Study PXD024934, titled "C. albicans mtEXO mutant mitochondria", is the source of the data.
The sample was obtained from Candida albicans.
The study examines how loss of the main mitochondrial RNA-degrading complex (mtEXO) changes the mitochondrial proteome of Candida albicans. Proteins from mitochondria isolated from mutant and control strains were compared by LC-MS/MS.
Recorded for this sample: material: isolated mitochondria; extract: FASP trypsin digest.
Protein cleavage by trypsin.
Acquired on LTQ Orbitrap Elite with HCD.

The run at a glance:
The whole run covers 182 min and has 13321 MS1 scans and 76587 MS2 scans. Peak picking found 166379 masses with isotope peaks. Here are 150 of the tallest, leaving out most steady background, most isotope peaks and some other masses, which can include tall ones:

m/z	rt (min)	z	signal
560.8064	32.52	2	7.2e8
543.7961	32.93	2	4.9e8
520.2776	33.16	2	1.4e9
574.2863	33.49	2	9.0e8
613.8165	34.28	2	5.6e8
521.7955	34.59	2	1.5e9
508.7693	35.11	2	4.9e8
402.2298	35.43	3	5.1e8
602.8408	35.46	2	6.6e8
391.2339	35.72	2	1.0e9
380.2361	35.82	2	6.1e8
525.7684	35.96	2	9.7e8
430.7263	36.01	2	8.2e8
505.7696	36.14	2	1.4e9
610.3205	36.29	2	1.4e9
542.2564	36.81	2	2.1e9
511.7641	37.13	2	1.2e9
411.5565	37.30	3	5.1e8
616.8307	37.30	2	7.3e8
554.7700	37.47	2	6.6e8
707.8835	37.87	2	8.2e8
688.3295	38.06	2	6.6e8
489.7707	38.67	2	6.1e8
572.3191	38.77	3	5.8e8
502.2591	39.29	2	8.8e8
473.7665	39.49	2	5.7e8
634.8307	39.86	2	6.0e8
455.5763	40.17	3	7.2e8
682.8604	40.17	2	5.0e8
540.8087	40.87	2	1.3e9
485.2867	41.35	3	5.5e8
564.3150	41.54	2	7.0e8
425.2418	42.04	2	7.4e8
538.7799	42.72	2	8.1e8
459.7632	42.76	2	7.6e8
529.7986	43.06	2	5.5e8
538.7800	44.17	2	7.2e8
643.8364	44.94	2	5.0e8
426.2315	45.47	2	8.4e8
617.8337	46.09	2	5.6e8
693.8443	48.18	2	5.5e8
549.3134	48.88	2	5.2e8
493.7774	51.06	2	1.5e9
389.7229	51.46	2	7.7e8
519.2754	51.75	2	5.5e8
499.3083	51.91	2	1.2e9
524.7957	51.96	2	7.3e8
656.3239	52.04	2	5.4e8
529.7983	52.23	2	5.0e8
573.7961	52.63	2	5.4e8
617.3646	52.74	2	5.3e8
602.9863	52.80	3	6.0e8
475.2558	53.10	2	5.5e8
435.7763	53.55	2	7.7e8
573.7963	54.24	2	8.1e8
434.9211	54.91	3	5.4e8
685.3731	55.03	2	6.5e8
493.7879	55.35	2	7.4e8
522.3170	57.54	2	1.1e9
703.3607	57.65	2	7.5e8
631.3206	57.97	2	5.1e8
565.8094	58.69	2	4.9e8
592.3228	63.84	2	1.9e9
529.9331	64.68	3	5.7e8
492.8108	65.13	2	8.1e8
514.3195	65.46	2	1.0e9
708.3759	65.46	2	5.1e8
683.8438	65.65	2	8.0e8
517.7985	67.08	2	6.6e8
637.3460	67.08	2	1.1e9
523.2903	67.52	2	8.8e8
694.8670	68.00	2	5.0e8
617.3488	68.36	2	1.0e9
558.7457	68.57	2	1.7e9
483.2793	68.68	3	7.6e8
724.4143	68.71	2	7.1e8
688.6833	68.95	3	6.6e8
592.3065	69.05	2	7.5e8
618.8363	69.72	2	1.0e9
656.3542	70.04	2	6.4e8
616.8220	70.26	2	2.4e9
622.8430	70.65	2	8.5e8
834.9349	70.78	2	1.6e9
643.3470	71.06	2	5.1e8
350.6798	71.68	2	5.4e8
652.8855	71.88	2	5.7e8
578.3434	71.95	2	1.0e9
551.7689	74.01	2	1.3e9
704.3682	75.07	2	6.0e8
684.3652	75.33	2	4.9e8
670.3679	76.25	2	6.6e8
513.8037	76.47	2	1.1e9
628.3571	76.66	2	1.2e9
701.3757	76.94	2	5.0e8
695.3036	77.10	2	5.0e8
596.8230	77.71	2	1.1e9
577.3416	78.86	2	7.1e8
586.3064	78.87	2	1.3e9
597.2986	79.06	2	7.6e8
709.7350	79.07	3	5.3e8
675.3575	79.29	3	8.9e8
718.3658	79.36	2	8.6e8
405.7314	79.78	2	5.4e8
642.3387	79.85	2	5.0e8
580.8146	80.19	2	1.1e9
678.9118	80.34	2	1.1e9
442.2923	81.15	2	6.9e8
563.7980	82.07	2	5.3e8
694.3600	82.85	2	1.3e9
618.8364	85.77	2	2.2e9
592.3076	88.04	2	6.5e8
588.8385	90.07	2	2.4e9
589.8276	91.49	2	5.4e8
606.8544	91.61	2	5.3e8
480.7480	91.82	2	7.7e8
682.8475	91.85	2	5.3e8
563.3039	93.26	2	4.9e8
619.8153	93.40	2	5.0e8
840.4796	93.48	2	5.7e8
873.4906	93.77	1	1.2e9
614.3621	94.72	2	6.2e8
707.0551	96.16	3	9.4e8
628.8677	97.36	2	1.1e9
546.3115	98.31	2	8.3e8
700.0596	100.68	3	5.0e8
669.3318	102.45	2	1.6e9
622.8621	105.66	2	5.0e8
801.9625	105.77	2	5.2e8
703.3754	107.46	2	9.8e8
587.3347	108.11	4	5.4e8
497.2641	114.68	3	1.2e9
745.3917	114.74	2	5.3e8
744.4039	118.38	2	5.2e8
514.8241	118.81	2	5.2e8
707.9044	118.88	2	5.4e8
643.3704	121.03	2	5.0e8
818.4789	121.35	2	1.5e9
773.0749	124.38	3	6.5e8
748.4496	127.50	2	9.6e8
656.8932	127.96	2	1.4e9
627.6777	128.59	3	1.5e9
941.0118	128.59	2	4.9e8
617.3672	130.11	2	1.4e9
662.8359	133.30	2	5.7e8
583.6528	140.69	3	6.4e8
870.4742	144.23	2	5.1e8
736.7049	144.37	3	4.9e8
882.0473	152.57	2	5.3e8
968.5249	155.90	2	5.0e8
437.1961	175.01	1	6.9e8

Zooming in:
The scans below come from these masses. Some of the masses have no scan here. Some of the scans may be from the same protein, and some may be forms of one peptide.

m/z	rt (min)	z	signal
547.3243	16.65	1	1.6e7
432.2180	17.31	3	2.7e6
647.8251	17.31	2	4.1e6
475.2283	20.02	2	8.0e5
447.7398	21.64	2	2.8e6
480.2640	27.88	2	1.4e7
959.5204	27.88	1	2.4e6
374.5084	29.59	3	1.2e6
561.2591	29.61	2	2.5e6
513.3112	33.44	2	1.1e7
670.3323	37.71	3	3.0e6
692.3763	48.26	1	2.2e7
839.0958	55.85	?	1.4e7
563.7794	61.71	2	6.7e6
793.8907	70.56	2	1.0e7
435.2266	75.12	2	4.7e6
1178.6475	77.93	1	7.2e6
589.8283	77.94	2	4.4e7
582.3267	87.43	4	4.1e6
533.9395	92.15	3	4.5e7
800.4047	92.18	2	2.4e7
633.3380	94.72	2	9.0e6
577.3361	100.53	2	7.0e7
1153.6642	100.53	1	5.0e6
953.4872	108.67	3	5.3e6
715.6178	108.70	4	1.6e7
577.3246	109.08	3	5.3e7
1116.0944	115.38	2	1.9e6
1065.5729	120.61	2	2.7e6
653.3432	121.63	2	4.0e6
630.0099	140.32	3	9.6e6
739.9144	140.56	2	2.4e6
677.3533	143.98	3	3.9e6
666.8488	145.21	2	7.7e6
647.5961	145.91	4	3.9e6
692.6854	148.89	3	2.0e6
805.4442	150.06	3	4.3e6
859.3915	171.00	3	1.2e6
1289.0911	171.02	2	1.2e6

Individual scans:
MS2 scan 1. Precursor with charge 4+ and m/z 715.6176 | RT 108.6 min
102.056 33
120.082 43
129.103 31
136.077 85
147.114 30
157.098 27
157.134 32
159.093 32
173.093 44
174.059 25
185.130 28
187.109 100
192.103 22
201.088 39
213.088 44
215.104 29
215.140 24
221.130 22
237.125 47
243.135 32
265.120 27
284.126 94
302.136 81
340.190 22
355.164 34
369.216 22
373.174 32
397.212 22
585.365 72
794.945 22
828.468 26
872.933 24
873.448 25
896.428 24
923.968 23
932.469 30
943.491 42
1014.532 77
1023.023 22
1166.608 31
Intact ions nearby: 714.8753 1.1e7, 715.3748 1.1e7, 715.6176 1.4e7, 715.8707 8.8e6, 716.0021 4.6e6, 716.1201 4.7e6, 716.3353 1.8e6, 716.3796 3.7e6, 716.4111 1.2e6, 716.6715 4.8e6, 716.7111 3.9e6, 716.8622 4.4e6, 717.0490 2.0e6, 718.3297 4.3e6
Marked peaks: imm E = 102.056 | imm F = 120.082 | imm Y = 136.077 | a2 = 173.093 | b2 = 201.088 | b3-H2O = 284.126 | b3 = 302.136 | b4-H2O = 355.164 | b4 = 373.174 | y15++ = 872.933
Peptide matches:
1) AETAILESPTTGIISSHDYTLFHQAR via the M+1 peak	about even

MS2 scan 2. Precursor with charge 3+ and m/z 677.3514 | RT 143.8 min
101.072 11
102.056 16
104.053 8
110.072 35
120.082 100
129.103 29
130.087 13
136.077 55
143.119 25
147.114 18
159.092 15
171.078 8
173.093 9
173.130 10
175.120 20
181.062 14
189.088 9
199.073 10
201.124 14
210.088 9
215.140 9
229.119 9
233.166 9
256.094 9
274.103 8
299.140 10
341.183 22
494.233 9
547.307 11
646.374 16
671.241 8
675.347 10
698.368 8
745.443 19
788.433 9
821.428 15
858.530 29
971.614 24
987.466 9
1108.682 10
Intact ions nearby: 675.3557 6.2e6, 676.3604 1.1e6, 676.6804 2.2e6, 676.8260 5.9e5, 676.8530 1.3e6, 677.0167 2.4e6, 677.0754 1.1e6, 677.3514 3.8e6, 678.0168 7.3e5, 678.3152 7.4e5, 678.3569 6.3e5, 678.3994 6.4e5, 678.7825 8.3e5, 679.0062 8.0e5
Marked peaks: imm Q = 101.072 | a1 = 102.056 | imm M = 104.053 | imm H = 110.072 | y1 = 175.120 | a2 = 189.088 | b2-H2O = 199.073 | b3-H2O = 256.094 | b3 = 274.103 | y4 = 547.307 | y5 = 646.374 | y6 = 745.443 | y14++ = 821.428 | y7 = 858.530 | y8 = 971.614 | y9 = 1108.682
Peptide matches:
1) ESGISMDEAHLLVVMLQR via the M+2 peak	almost certain

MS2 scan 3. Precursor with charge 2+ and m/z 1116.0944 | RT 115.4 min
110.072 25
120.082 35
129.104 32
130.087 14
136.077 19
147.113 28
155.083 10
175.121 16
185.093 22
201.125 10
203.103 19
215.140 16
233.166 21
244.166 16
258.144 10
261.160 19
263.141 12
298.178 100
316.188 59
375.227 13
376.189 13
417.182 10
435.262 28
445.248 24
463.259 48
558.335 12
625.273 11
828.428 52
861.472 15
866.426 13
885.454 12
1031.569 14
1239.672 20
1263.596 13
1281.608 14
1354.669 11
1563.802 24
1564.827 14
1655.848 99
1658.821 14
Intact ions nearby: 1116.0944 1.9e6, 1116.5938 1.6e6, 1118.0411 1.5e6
Marked peaks: imm H = 110.072 | imm F = 120.082 | y1-H2O = 129.104 | y1-NH3 = 130.087 | y1 = 147.113 | int PG = 155.083 | b2-H2O = 185.093 | b2 = 203.103 | int TL = 215.140 | int LF-CO = 233.166 | y2-H2O = 258.144 | int LF = 261.160 | b3-H2O = 298.178 | b3 = 316.188 | y3 = 375.227 | a4 = 435.262 | b4-H2O = 445.248 | b4 = 463.259 | b5-H2O = 558.335 | int PGFDHA = 625.273 | y16++ = 828.428 | y8 = 861.472 | y10 = 1031.569 | y12 = 1239.672 | y16 = 1655.848
Peptide matches:
1) TTLFIPGFDHAGIATQSVVEK	almost certain

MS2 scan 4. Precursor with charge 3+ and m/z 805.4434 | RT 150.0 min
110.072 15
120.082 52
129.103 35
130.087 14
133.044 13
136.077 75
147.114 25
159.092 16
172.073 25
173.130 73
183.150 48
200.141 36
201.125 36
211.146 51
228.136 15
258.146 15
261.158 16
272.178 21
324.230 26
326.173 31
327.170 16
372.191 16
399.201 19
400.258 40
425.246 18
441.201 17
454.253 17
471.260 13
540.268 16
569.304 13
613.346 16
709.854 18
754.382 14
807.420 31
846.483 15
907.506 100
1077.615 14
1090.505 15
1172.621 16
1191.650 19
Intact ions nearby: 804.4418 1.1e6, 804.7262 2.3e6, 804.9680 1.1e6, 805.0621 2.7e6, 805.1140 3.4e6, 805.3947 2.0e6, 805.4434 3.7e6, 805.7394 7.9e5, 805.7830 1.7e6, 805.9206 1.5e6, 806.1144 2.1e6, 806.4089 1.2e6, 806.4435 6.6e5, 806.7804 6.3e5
Marked peaks: imm H = 110.072 | y1-H2O = 129.103 | y1-NH3 = 130.087 | y1 = 147.114 | a2 = 173.130 | b2 = 201.125 | b3 = 258.146 | int IPL = 324.230 | int DPL = 326.173 | b4 = 372.191 | y3 = 399.201 | int VDPL = 425.246 | int DPLD = 441.201 | y8++ = 454.253 | b5 = 471.260 | y5 = 569.304 | y8 = 907.506 | y10 = 1077.615 | y11 = 1191.650
Peptide matches:
1) SLGNVVDPLDVINGIPLQGLHDK via the M+1 peak	highly likely

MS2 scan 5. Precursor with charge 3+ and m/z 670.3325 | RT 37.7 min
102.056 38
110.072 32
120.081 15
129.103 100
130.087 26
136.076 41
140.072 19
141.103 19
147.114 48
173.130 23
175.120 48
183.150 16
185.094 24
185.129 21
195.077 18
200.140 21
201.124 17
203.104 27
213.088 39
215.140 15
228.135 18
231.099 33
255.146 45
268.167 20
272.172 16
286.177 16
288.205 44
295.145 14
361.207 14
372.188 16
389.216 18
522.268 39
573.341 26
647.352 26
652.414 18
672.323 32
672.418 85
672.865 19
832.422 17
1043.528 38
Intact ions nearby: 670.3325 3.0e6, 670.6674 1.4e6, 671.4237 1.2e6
Marked peaks: a1 = 102.056 | y1-H2O = 129.103 | y1-NH3 = 130.087 | y1 = 147.114 | a2 = 203.104 | b2-H2O = 213.088 | b2 = 231.099 | y3-NH3 = 372.188 | y3 = 389.216 | y5 = 573.341
Peptide matches:
1) ETETETETKADTVAINQK via the M+1 peak	about even

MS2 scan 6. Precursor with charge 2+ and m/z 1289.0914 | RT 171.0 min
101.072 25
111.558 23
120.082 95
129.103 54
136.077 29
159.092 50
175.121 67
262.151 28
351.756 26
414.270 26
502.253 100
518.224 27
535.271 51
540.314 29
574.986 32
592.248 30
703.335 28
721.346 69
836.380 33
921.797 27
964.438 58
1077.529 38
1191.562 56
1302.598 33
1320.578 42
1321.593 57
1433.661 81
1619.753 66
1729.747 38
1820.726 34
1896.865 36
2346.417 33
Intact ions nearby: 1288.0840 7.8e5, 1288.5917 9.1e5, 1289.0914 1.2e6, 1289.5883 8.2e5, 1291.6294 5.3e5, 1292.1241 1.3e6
Marked peaks: imm Q = 101.072 | imm F = 120.082 | imm Y = 136.077 | imm W = 159.092 | y1 = 175.121 | y2 = 262.151 | y4 = 535.271 | y5-H2O = 703.335 | y5 = 721.346 | y6 = 836.380 | y7 = 964.438 | y8 = 1077.529 | y9 = 1191.562 | y10-H2O = 1302.598 | y10 = 1320.578 | y11 = 1433.661 | y12 = 1619.753
Peptide matches:
1) TSEAEYFQWLENIQDWC[+57.0215]ISR via the M+2 peak	almost certain

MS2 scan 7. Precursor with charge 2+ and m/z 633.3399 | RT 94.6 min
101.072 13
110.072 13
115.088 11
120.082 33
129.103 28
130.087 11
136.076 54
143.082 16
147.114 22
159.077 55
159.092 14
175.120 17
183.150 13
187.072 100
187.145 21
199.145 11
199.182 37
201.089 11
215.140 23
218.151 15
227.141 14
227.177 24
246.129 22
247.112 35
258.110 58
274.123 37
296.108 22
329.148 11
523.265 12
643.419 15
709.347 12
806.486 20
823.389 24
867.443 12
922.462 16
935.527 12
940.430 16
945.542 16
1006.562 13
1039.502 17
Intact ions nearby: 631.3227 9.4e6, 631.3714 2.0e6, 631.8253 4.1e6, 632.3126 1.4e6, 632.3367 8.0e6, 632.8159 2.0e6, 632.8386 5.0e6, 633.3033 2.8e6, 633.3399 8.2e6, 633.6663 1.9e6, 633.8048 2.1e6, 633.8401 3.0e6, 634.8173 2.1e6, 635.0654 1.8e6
Marked peaks: imm F = 120.082 | y1-H2O = 129.103 | y1-NH3 = 130.087 | y1 = 147.114 | a2 = 199.182 | b2 = 227.177 | b8-H2O = 867.443 | y8 = 940.430 | y9 = 1039.502
Peptide matches:
1) ILVSLDDESFK	highly likely

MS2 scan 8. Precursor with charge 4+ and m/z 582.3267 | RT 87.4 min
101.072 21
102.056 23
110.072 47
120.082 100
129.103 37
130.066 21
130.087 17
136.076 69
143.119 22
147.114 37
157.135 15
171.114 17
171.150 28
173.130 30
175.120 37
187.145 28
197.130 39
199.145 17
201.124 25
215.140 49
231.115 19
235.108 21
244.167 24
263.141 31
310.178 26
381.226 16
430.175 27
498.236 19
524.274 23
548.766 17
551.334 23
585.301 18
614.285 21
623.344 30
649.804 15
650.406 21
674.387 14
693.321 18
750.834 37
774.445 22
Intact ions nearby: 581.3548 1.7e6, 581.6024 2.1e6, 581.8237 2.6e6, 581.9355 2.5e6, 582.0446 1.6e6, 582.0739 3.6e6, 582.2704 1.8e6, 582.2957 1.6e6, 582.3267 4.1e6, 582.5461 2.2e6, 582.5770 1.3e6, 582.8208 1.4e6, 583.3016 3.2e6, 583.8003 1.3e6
Marked peaks: imm E = 102.056 | imm H = 110.072 | imm F = 120.082 | y1-H2O = 129.103 | y1-NH3 = 130.087 | y1 = 147.114 | a2 = 187.145 | b2-H2O = 197.130 | b2 = 215.140 | y2 = 244.167 | y3 = 381.226 | y5 = 551.334 | y6 = 650.406
Peptide matches:
1) LTVATTRPETIFGDTAVAVHPK via the M+2 peak	highly likely

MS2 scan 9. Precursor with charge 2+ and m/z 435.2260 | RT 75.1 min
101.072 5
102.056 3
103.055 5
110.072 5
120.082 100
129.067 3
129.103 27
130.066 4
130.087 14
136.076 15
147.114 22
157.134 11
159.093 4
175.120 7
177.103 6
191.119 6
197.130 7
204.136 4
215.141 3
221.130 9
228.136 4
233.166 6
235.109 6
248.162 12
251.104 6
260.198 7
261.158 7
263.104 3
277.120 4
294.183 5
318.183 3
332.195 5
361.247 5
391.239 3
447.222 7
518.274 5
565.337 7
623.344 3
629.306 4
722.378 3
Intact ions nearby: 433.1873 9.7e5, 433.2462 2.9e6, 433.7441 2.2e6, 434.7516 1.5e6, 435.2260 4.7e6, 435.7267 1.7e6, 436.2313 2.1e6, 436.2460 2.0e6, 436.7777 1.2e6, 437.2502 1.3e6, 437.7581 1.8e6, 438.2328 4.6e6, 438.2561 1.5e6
Marked peaks: imm E = 102.056 | imm F = 120.082 | y1-H2O = 129.103 | y1-NH3 = 130.087 | y1 = 147.114 | a2 = 191.119 | int DF-CO = 235.109 | y2 = 260.198 | int DF = 263.104 | int FE = 277.120 | y6 = 722.378
Peptide matches:
1) FADFEIK	highly likely

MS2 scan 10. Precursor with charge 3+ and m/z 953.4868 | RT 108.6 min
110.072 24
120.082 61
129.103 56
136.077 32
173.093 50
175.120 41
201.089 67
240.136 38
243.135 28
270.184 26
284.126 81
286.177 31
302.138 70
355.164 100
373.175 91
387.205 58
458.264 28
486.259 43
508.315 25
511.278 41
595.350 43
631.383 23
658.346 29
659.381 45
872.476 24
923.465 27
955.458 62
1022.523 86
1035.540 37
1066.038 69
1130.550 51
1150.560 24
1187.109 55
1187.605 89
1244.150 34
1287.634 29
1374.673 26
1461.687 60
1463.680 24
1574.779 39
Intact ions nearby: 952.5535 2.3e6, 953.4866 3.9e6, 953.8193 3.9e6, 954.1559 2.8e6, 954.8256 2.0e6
Marked peaks: imm H = 110.072 | imm F = 120.082 | imm Y = 136.077 | a2 = 173.093 | y1 = 175.120 | b2 = 201.089 | int LE = 243.135 | b3-H2O = 284.126 | int TAI = 286.177 | b3 = 302.138 | b4-H2O = 355.164 | b4 = 373.175 | a5 = 458.264 | b5 = 486.259 | y4 = 511.278 | y5 = 658.346 | y7 = 872.476 | y16++ = 923.465 | y18++ = 1022.523 | y8 = 1035.540 | y19++ = 1066.038 | y20++ = 1130.550 | y9 = 1150.560 | y21++ = 1187.109 | y21++ isotope = 1187.605 | y10 = 1287.634 | y11 = 1374.673 | y12 = 1461.687 | y13 = 1574.779
Peptide matches:
1) AETAILESPTTGIISSHDYTLFHQAR	almost certain

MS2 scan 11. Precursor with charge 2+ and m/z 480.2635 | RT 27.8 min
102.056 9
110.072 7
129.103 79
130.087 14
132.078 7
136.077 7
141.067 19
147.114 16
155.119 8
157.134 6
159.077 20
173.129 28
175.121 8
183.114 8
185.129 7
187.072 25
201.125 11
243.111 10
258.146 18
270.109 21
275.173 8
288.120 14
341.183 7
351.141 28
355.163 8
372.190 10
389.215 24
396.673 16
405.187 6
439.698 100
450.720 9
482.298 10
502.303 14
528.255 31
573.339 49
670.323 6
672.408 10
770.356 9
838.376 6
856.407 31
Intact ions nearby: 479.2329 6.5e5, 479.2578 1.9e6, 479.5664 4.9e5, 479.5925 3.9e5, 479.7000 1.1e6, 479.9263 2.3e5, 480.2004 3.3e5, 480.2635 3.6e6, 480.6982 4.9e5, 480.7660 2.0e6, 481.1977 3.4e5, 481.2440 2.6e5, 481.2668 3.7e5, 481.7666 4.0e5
Marked peaks: y1-H2O = 129.103 | y1-NH3 = 130.087 | y1 = 147.114 | a2 = 159.077 | b2 = 187.072 | y2-NH3 = 258.146 | b3-H2O = 270.109 | y2 = 275.173 | b3 = 288.120 | y3-NH3 = 372.190 | y3 = 389.215 | y4 = 502.303 | y5 = 573.339 | y6 = 672.408
Peptide matches:
1) ADTVAINQK	almost certain

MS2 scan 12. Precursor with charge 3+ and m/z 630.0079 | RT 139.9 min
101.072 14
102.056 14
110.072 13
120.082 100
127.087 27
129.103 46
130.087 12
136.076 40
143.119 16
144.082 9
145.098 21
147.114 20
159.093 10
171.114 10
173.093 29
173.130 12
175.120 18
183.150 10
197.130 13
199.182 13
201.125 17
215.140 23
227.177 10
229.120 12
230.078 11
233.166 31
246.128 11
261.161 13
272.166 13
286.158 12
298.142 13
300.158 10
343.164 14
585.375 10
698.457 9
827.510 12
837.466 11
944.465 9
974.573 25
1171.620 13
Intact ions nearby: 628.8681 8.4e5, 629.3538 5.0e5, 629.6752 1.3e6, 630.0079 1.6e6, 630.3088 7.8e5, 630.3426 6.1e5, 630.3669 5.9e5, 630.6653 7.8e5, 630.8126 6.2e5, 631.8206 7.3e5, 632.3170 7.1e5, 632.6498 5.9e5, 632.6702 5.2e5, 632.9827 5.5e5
Marked peaks: no assignments
Peptide matches: no reliable match

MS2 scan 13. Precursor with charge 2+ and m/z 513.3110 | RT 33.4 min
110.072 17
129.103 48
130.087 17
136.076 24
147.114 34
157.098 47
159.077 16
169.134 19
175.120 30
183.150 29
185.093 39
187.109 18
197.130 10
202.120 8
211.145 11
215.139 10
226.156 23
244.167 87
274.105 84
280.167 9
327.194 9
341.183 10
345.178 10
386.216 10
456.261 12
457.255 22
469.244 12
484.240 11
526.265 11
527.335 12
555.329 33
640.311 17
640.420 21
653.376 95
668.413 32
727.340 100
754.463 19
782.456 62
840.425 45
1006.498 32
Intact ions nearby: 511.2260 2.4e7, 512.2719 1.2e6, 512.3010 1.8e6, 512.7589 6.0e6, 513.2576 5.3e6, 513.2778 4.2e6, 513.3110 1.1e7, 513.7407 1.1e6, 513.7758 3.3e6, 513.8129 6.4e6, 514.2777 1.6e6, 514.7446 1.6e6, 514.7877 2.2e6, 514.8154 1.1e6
Marked peaks: y1-H2O = 129.103 | y1-NH3 = 130.087 | y1 = 147.114 | y2-H2O = 226.156 | y2 = 244.167 | y3-NH3 = 341.183 | b4 = 456.261 | a5 = 527.335 | b5 = 555.329 | a6 = 640.420 | b6 = 668.413 | a7 = 754.463 | b7 = 782.456
Peptide matches:
1) RGEIVINPK	almost certain
Likely co-fragmented peptide: SPISNYSTR (2+, m/z 512.76): y1 = 175.120 | b2 = 185.093 | y4 = 526.265 | y5 = 640.311 | y6 = 727.340 | y7 = 840.425

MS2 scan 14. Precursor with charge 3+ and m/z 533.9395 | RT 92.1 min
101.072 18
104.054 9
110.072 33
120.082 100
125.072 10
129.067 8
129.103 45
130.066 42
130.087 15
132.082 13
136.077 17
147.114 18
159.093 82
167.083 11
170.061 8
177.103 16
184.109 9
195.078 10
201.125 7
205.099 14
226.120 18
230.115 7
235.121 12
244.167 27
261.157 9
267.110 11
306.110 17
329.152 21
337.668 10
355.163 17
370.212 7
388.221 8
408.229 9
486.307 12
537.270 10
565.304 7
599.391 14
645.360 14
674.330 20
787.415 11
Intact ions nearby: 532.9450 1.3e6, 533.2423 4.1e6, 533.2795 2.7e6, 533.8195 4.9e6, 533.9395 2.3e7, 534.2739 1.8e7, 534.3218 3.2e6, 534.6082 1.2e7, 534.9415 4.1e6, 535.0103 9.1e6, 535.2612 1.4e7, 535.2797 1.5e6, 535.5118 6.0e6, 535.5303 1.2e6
Marked peaks: imm Q = 101.072 | imm M = 104.054 | imm H = 110.072 | imm F = 120.082 | y1-H2O = 129.103 | y1-NH3 = 130.087 | y1 = 147.114 | a2 = 184.109 | b2-NH3 = 195.078 | y2 = 261.157 | y5-NH3++ = 329.152 | y5++ = 337.668 | y3 = 408.229 | y4 = 537.270 | y9++ = 565.304 | y5 = 674.330 | y6 = 787.415
Peptide matches:
1) NPQMTQLLHEFNK	almost certain

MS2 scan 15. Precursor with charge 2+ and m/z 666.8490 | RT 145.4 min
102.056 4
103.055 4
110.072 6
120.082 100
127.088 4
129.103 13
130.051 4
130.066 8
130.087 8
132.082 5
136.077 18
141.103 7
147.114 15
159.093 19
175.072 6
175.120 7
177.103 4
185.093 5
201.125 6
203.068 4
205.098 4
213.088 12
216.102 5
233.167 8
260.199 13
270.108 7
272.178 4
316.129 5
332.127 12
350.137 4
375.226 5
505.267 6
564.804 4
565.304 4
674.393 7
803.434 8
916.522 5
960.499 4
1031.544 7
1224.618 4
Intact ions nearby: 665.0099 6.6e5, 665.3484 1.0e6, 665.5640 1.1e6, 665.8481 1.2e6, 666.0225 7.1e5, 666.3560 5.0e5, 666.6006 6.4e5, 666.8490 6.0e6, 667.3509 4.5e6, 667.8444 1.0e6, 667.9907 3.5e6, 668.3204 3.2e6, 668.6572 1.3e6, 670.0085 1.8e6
Marked peaks: imm E = 102.056 | imm F = 120.082 | y1-H2O = 129.103 | y1-NH3 = 130.087 | y1 = 147.114 | imm W = 159.093 | a2 = 177.103 | int PD-CO = 185.093 | b2 = 205.098 | int PD = 213.088 | y2 = 260.199 | int GPD = 270.108 | int EW = 316.129 | y3 = 375.226 | y9++ = 564.804 | y9++ isotope = 565.304 | y5 = 674.393 | y6 = 803.434 | y7 = 916.522 | y8 = 1031.544
Peptide matches:
1) FGPDLEWLDIK	almost certain

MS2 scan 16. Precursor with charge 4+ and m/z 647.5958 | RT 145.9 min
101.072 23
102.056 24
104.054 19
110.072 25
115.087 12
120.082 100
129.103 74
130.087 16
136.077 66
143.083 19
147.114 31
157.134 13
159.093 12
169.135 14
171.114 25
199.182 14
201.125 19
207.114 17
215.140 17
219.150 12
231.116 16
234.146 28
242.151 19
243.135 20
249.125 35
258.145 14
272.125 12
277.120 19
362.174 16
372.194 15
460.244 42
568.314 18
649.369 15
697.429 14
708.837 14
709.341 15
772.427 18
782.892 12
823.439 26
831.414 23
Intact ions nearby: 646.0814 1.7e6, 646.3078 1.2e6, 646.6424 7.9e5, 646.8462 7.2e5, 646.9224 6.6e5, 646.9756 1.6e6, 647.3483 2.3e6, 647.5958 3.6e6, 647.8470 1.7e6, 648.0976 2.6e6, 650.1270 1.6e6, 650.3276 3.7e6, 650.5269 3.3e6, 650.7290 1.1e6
Marked peaks: imm Q = 101.072 | imm E = 102.056 | imm H = 110.072 | imm F = 120.082 | y1-H2O = 129.103 | y1-NH3 = 130.087 | y1 = 147.114 | y3++ = 207.114 | y2-H2O = 258.145 | b7 = 697.429 | y12++ = 782.892 | y13++ = 831.414
Peptide matches:
1) VKLELGGIDPTEELKQFFEHEK via the M+1 peak	about even

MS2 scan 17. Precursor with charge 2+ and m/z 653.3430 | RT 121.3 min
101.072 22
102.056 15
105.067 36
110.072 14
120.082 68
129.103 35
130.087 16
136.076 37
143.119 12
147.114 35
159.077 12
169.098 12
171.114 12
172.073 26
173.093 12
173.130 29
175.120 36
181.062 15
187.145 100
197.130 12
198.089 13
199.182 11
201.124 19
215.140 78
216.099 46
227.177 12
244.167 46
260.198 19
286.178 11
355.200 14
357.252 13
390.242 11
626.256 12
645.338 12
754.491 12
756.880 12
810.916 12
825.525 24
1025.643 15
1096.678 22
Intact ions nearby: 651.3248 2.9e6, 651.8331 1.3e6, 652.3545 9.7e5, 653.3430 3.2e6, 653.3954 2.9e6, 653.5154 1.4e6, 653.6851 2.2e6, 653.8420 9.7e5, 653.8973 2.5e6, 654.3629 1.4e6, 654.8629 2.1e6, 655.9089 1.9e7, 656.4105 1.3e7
Marked peaks: imm E = 102.056 | imm F = 120.082 | y1-H2O = 129.103 | y1-NH3 = 130.087 | y1 = 147.114 | b2 = 172.073 | y2 = 260.198
Peptide matches:
1) GNAEFDIDALIK	highly likely

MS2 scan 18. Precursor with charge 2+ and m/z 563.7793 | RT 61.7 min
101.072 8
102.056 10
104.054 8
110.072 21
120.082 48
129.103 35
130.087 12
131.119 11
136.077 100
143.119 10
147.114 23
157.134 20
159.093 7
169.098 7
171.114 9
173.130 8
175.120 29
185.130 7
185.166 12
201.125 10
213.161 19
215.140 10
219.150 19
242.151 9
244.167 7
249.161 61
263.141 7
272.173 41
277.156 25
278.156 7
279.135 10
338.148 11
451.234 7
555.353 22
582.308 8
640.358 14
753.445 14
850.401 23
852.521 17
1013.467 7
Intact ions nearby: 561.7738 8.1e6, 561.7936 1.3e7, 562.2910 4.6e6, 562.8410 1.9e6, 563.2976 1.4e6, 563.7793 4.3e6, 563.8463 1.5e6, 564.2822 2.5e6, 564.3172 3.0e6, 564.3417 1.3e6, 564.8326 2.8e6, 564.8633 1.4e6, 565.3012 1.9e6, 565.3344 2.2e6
Marked peaks: imm E = 102.056 | imm M = 104.054 | y1-H2O = 129.103 | y1-NH3 = 130.087 | imm Y = 136.077 | y1 = 147.114 | a2 = 249.161 | b2 = 277.156 | y2 = 278.156 | y7 = 850.401 | y8 = 1013.467
Peptide matches:
1) IYSLEENMK	almost certain

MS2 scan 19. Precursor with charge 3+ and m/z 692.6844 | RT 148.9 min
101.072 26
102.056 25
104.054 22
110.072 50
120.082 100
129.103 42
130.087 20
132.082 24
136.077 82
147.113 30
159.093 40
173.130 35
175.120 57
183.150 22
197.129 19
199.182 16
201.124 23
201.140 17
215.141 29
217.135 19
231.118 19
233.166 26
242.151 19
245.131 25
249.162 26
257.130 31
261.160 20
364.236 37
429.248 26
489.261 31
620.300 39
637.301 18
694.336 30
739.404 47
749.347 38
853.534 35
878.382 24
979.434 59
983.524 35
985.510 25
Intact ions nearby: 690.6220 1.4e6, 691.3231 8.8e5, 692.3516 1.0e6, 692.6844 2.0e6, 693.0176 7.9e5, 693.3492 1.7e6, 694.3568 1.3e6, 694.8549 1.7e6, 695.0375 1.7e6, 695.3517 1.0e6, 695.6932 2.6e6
Marked peaks: imm Q = 101.072 | imm E = 102.056 | imm M = 104.054 | imm H = 110.072 | imm F = 120.082 | imm W = 159.093 | y1 = 175.120 | int IT-H2O = 197.129 | a2 = 199.182 | int IT = 215.141 | int FI-CO = 233.166 | y3++ = 245.131 | int FI = 261.160 | b3 = 364.236 | y3 = 489.261 | y4 = 620.300 | b6 = 739.404 | y5 = 749.347 | y6 = 878.382 | y7 = 979.434 | b8 = 983.524
Peptide matches:
1) LIHPFMPFITEEMWQR via the M+1 peak	almost certain

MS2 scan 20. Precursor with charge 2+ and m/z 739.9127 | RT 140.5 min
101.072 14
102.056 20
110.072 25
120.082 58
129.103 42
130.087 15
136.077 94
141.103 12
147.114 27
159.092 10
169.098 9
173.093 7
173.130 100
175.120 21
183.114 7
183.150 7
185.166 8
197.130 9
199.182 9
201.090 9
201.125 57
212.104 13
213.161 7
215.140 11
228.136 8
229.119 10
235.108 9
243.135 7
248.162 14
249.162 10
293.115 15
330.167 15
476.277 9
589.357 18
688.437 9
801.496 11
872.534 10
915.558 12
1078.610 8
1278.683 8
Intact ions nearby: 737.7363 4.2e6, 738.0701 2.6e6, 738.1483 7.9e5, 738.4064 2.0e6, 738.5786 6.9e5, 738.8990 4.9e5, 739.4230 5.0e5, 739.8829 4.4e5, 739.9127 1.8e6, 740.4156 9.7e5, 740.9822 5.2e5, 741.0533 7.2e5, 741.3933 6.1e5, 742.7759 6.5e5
Marked peaks: imm E = 102.056 | y1-H2O = 129.103 | y1-NH3 = 130.087 | imm Y = 136.077 | y1 = 147.114 | int EA-CO = 173.093 | a2 = 173.130 | b2-H2O = 183.114 | int LV-CO = 185.166 | int IT-H2O = 197.130 | int EA = 201.090 | b2 = 201.125 | int LV = 213.161 | int IT = 215.140 | int NL = 228.136 | int LD = 229.119 | int AY = 235.108 | int LE = 243.135 | y2 = 248.162 | b3 = 330.167 | y4 = 476.277 | y5 = 589.357 | y6 = 688.437 | y8 = 915.558 | y9 = 1078.610 | y11 = 1278.683
Peptide matches:
1) SLEAYNLVLDITK	almost certain

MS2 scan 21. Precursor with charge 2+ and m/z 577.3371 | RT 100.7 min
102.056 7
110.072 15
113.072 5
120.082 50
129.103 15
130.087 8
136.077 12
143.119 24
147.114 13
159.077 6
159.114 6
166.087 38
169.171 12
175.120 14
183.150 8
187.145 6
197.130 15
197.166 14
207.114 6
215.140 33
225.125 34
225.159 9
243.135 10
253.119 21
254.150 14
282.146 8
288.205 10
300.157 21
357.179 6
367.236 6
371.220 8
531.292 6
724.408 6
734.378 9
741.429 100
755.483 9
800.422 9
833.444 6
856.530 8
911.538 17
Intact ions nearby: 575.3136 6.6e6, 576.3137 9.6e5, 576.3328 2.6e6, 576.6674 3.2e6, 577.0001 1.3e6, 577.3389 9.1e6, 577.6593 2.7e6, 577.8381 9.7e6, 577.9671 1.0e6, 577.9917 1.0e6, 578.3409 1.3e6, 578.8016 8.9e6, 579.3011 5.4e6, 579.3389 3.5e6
Marked peaks: a1 = 102.056 | y1 = 175.120 | a2 = 215.140 | b2-H2O = 225.125 | b2 = 243.135 | b3-H2O = 282.146 | y2 = 288.205 | b3 = 300.157 | int LNE = 357.179 | y6++ = 371.220 | y4 = 531.292 | y6-NH3 = 724.408 | y6 = 741.429 | y8 = 911.538
Peptide matches:
1) ELGIPLNELR	almost certain

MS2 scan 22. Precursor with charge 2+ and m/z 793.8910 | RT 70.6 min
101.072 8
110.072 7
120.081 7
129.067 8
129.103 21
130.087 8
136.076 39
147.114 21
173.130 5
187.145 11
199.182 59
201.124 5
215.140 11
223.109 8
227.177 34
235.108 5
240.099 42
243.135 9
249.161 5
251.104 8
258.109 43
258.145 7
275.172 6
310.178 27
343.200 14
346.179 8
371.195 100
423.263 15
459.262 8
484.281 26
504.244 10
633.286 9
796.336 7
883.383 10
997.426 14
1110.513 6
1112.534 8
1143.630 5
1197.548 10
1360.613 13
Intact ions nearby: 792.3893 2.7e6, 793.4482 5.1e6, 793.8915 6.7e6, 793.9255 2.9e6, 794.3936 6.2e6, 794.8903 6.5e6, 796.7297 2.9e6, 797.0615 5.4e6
Marked peaks: imm Q = 101.072 | y1-H2O = 129.103 | y1-NH3 = 130.087 | imm Y = 136.076 | y1 = 147.114 | a2 = 199.182 | b2 = 227.177 | y2-NH3 = 258.145 | y2 = 275.172 | b4-H2O = 459.262 | y4 = 504.244 | y5 = 633.286 | y7 = 883.383 | y8 = 997.426 | y9 = 1110.513 | y10 = 1197.548 | y11 = 1360.613
Peptide matches:
1) IIYSLNSYENDQK	almost certain

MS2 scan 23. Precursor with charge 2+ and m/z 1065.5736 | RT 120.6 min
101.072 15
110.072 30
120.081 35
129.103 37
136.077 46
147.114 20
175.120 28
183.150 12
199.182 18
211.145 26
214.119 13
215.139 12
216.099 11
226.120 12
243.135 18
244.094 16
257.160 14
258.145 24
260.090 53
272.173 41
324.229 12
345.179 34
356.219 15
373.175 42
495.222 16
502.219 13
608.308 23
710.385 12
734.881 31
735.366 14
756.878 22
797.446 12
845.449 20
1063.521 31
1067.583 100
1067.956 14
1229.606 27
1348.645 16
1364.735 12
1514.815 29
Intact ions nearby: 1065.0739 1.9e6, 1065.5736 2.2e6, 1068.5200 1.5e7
Marked peaks: imm Q = 101.072 | y1-H2O = 129.103 | imm Y = 136.077 | y1 = 147.114 | y2-H2O = 257.160 | y2-NH3 = 258.145 | b3 = 260.090 | int PLL = 324.229 | a4 = 345.179 | int IIE = 356.219 | b4 = 373.175 | y8 = 1063.521
Peptide matches:
1) SGDIIEPLLKPQWYVDQK via the M+1 peak	about even

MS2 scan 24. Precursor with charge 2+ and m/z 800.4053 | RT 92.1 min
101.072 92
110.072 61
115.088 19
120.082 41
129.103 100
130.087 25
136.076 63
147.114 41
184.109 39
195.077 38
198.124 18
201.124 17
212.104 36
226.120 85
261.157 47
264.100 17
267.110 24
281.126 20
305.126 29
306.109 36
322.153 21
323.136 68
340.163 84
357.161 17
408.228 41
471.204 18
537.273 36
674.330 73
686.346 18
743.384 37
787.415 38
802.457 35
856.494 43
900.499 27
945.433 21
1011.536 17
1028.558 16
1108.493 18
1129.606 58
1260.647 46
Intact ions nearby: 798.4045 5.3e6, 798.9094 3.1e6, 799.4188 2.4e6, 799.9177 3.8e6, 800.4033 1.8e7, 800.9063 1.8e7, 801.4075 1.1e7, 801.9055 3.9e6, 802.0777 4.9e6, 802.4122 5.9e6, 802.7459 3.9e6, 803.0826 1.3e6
Same neutral mass as scan 14, in a different charge state and at about the same time. Recurring here: scan 14's y1, y2, y3, y4, y5 and y6.
Marked peaks: imm Q = 101.072 | imm H = 110.072 | imm F = 120.082 | y1-H2O = 129.103 | y1-NH3 = 130.087 | y1 = 147.114 | a2 = 184.109 | b2-NH3 = 195.077 | int PQ-CO = 198.124 | b2 = 212.104 | int PQ = 226.120 | y2 = 261.157 | int HE = 267.110 | b3-H2O = 322.153 | b3-NH3 = 323.136 | b3 = 340.163 | int PQM = 357.161 | y3 = 408.228 | b4 = 471.204 | y4 = 537.273 | y5 = 674.330 | y11-NH3++ = 686.346 | y12++ = 743.384 | y6 = 787.415 | y7 = 900.499 | y8-NH3 = 1011.536 | y8 = 1028.558 | y9 = 1129.606 | y10 = 1260.647
Peptide matches:
1) NPQMTQLLHEFNK	almost certain

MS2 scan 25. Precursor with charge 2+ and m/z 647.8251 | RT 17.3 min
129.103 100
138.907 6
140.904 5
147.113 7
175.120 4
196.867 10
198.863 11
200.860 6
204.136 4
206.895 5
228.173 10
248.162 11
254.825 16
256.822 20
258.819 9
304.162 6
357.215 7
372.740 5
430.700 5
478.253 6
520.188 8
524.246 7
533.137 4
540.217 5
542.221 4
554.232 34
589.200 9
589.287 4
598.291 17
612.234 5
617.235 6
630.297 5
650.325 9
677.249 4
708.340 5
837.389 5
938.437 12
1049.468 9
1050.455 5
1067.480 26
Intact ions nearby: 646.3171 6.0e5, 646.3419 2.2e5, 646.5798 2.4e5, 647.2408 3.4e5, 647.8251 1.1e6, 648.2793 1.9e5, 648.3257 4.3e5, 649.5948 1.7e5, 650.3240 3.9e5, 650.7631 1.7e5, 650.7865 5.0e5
Marked peaks: y1-H2O = 129.103 | y1 = 147.113 | b2 = 228.173 | y2 = 248.162 | b3 = 357.215 | y4 = 478.253 | b9++ = 524.246 | y5-H2O = 589.287 | y10++ = 598.291 | y6 = 708.340 | y7 = 837.389 | y8 = 938.437 | y9-H2O = 1049.468 | y9-NH3 = 1050.455 | y9 = 1067.480
Peptide matches:
1) VKETETETETK	almost certain

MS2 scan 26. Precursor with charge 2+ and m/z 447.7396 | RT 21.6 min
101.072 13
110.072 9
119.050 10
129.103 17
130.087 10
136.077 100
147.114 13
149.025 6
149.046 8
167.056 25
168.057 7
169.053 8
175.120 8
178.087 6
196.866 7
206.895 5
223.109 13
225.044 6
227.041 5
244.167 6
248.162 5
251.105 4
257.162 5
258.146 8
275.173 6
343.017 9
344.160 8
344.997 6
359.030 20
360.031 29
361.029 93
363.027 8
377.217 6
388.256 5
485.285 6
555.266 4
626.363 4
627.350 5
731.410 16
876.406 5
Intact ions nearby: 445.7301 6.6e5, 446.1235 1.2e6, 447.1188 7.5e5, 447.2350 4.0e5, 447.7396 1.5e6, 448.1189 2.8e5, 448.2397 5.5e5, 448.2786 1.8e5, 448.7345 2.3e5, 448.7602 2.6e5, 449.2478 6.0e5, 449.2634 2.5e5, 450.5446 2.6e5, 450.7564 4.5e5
Marked peaks: imm Q = 101.072 | y1-H2O = 129.103 | y1-NH3 = 130.087 | imm Y = 136.077 | y1 = 147.114 | a2 = 223.109 | b2 = 251.105 | y2-H2O = 257.162 | y2-NH3 = 258.146 | y2 = 275.173 | int SQQ = 344.160 | y3 = 388.256 | y5-NH3 = 627.350 | y6 = 731.410
Peptide matches:
1) YSQQLQK	almost certain

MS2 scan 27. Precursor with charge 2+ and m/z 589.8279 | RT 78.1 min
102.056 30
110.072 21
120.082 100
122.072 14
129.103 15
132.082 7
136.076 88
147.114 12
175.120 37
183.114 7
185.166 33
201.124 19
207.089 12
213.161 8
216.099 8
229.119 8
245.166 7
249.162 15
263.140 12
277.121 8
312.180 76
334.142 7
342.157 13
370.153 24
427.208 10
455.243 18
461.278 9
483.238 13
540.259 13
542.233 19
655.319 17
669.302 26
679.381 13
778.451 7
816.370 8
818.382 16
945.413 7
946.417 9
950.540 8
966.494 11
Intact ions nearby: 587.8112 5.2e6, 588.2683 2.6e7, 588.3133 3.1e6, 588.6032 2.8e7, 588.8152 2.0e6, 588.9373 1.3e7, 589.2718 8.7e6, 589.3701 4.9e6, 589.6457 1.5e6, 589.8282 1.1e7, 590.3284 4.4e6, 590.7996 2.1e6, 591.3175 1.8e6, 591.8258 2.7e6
Marked peaks: y1-H2O = 129.103 | imm Y = 136.076 | y1 = 147.114 | a2 = 185.166 | b2 = 213.161 | y4 = 461.278 | y8 = 966.494
Peptide matches:
1) VLDNYINLSK	highly likely

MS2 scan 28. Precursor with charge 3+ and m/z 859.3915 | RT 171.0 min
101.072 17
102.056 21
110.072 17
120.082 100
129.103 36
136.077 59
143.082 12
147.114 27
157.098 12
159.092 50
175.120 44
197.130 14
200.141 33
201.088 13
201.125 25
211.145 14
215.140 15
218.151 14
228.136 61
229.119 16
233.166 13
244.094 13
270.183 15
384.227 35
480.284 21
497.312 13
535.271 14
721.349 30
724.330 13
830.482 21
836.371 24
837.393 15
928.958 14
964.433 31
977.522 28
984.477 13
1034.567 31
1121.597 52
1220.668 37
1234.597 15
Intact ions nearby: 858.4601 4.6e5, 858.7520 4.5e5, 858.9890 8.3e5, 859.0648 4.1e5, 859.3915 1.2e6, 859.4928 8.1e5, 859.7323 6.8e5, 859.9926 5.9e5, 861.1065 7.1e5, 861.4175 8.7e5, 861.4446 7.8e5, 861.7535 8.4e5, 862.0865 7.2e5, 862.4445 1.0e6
Marked peaks: imm Q = 101.072 | imm E = 102.056 | imm F = 120.082 | imm Y = 136.077 | imm W = 159.092 | y1 = 175.120 | y4 = 535.271 | y5 = 721.349 | y6 = 836.371 | y7 = 964.433
Peptide matches:
1) TSEAEYFQWLENIQDWC[+57.0215]ISR via the M+1 peak	about even
2) TSEAEYFQWLEN[+0.9840]IQDWC[+57.0215]ISR	less likely
3) TSEAEYFQ[+0.9840]WLENIQDWC[+57.0215]ISR	less likely

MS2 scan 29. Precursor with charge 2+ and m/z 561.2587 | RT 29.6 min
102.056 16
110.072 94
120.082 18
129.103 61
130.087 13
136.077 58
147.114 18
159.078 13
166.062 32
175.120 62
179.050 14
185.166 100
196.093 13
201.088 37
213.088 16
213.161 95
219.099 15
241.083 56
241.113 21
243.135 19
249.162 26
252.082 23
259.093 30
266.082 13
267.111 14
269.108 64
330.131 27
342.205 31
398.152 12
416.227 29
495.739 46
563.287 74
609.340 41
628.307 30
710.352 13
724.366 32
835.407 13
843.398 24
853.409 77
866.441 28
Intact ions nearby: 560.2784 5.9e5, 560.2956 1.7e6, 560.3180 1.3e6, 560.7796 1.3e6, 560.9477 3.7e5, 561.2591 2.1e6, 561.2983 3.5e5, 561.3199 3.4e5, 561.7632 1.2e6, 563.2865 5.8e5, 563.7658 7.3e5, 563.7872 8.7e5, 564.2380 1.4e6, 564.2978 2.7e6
Marked peaks: imm E = 102.056 | imm H = 110.072 | imm Y = 136.077 | y1 = 175.120 | a2 = 241.113 | b2 = 269.108 | b3 = 398.152 | y8++ = 495.739 | y5 = 609.340 | y6 = 724.366 | y7-H2O = 835.407 | y7 = 853.409
Peptide matches:
1) MHEDGTIYR	almost certain

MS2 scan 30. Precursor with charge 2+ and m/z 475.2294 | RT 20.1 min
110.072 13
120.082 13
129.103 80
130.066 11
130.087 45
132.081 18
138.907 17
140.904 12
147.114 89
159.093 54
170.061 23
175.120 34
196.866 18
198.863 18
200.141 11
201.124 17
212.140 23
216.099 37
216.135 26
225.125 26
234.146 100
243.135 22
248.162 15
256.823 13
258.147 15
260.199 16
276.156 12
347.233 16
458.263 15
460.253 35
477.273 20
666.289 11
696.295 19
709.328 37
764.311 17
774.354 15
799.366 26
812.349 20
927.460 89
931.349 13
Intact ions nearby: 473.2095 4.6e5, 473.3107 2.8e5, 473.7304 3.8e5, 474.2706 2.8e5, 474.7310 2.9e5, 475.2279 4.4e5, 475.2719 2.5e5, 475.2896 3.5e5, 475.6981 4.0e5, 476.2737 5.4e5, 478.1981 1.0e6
Marked peaks: no assignments
Peptide matches: none found

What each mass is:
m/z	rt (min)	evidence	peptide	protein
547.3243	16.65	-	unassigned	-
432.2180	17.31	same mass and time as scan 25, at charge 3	VKETETETETK	PEX11
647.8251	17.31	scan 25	VKETETETETK	PEX11
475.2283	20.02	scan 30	unassigned	-
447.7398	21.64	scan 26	YSQQLQK	Protein ATP11, mitochondrial (A0A1D8PQT7)
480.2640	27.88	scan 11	ADTVAINQK	PEX11
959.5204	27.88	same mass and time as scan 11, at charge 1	ADTVAINQK	PEX11
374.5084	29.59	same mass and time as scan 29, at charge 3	MHEDGTIYR	VAS1
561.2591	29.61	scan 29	MHEDGTIYR	VAS1
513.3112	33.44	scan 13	RGEIVINPK	VAS1
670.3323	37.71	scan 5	ETETETETKADTVAINQK via the M+1 peak (uncertain)	PEX11, if the peptide is right
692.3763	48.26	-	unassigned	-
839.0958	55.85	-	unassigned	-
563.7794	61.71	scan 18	IYSLEENMK	L-2-hydroxyglutarate dehydrogenase, mitochondrial (A0A1D8PDW7)
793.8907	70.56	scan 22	IIYSLNSYENDQK	PEX11
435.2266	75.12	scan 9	FADFEIK	L-2-hydroxyglutarate dehydrogenase, mitochondrial (A0A1D8PDW7)
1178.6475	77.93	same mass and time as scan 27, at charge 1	VLDNYINLSK	Protein ATP11, mitochondrial (A0A1D8PQT7)
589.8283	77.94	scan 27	VLDNYINLSK	Protein ATP11, mitochondrial (A0A1D8PQT7)
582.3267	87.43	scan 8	LTVATTRPETIFGDTAVAVHPK via the M+2 peak	VAS1
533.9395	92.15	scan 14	NPQMTQLLHEFNK	Protein ATP11, mitochondrial (A0A1D8PQT7)
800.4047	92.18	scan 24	NPQMTQLLHEFNK	Protein ATP11, mitochondrial (A0A1D8PQT7)
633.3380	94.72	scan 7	ILVSLDDESFK	VAS1
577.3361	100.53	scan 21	ELGIPLNELR	Protein ATP11, mitochondrial (A0A1D8PQT7)
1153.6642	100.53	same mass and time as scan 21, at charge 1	ELGIPLNELR	Protein ATP11, mitochondrial (A0A1D8PQT7)
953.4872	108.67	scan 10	AETAILESPTTGIISSHDYTLFHQAR	L-2-hydroxyglutarate dehydrogenase, mitochondrial (A0A1D8PDW7)
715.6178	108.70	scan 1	AETAILESPTTGIISSHDYTLFHQAR via the M+1 peak (uncertain)	L-2-hydroxyglutarate dehydrogenase, mitochondrial (A0A1D8PDW7), if the peptide is right
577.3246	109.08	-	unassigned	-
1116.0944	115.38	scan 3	TTLFIPGFDHAGIATQSVVEK	VAS1
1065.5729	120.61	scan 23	SGDIIEPLLKPQWYVDQK via the M+1 peak (uncertain)	VAS1, if the peptide is right
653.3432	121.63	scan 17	GNAEFDIDALIK	Protein ATP11, mitochondrial (A0A1D8PQT7)
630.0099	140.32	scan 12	unassigned	-
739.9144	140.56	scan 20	SLEAYNLVLDITK	VAS1
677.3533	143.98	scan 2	ESGISMDEAHLLVVMLQR via the M+2 peak	Protein ATP11, mitochondrial (A0A1D8PQT7)
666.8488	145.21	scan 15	FGPDLEWLDIK	L-2-hydroxyglutarate dehydrogenase, mitochondrial (A0A1D8PDW7)
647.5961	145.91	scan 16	VKLELGGIDPTEELKQFFEHEK via the M+1 peak (uncertain)	Protein ATP11, mitochondrial (A0A1D8PQT7), if the peptide is right
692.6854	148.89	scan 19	LIHPFMPFITEEMWQR via the M+1 peak	VAS1
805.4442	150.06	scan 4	SLGNVVDPLDVINGIPLQGLHDK via the M+1 peak	VAS1
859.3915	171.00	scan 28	TSEAEYFQWLENIQDWC[+57.0215]ISR via the M+1 peak (only a guess)	VAS1, if the peptide is right
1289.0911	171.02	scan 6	TSEAEYFQWLENIQDWC[+57.0215]ISR via the M+2 peak	VAS1

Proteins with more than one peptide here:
- Scans 2, 14, 17, 21, 24, 26 and 27: 6 peptides of Protein ATP11, mitochondrial (CAALFM_C701350CA, A0A1D8PQT7). These scans cover residues 58-64, 68-77, 140-149, 267-284 and 290-314 of its 319 residues. Scan 16 may belong here too.
- Scans 3, 4, 6, 7, 8, 13, 19, 20 and 29: 9 peptides of valine--tRNA ligase (VAS1, A0A1D8PHR0). These scans cover residues 147-157, 231-251, 319-327, 388-409, 554-582, 721-743, 913-928 and 960-972 of its 1119 residues. Scans 23 and 28 may belong here too.
- Scans 9, 10, 15 and 18: 4 peptides of L-2-hydroxyglutarate dehydrogenase, mitochondrial (CAALFM_C106720CA, A0A1D8PDW7). These scans cover residues 153-178, 295-305, 349-357 and 359-365 of its 400 residues. Scan 1 may belong here too.
- Scans 11, 22 and 25: 3 peptides of Pex11p (PEX11, A0A1D8PQD7). These scans cover residues 154-166 and 175-194 of its 245 residues. Scan 5 may belong here too.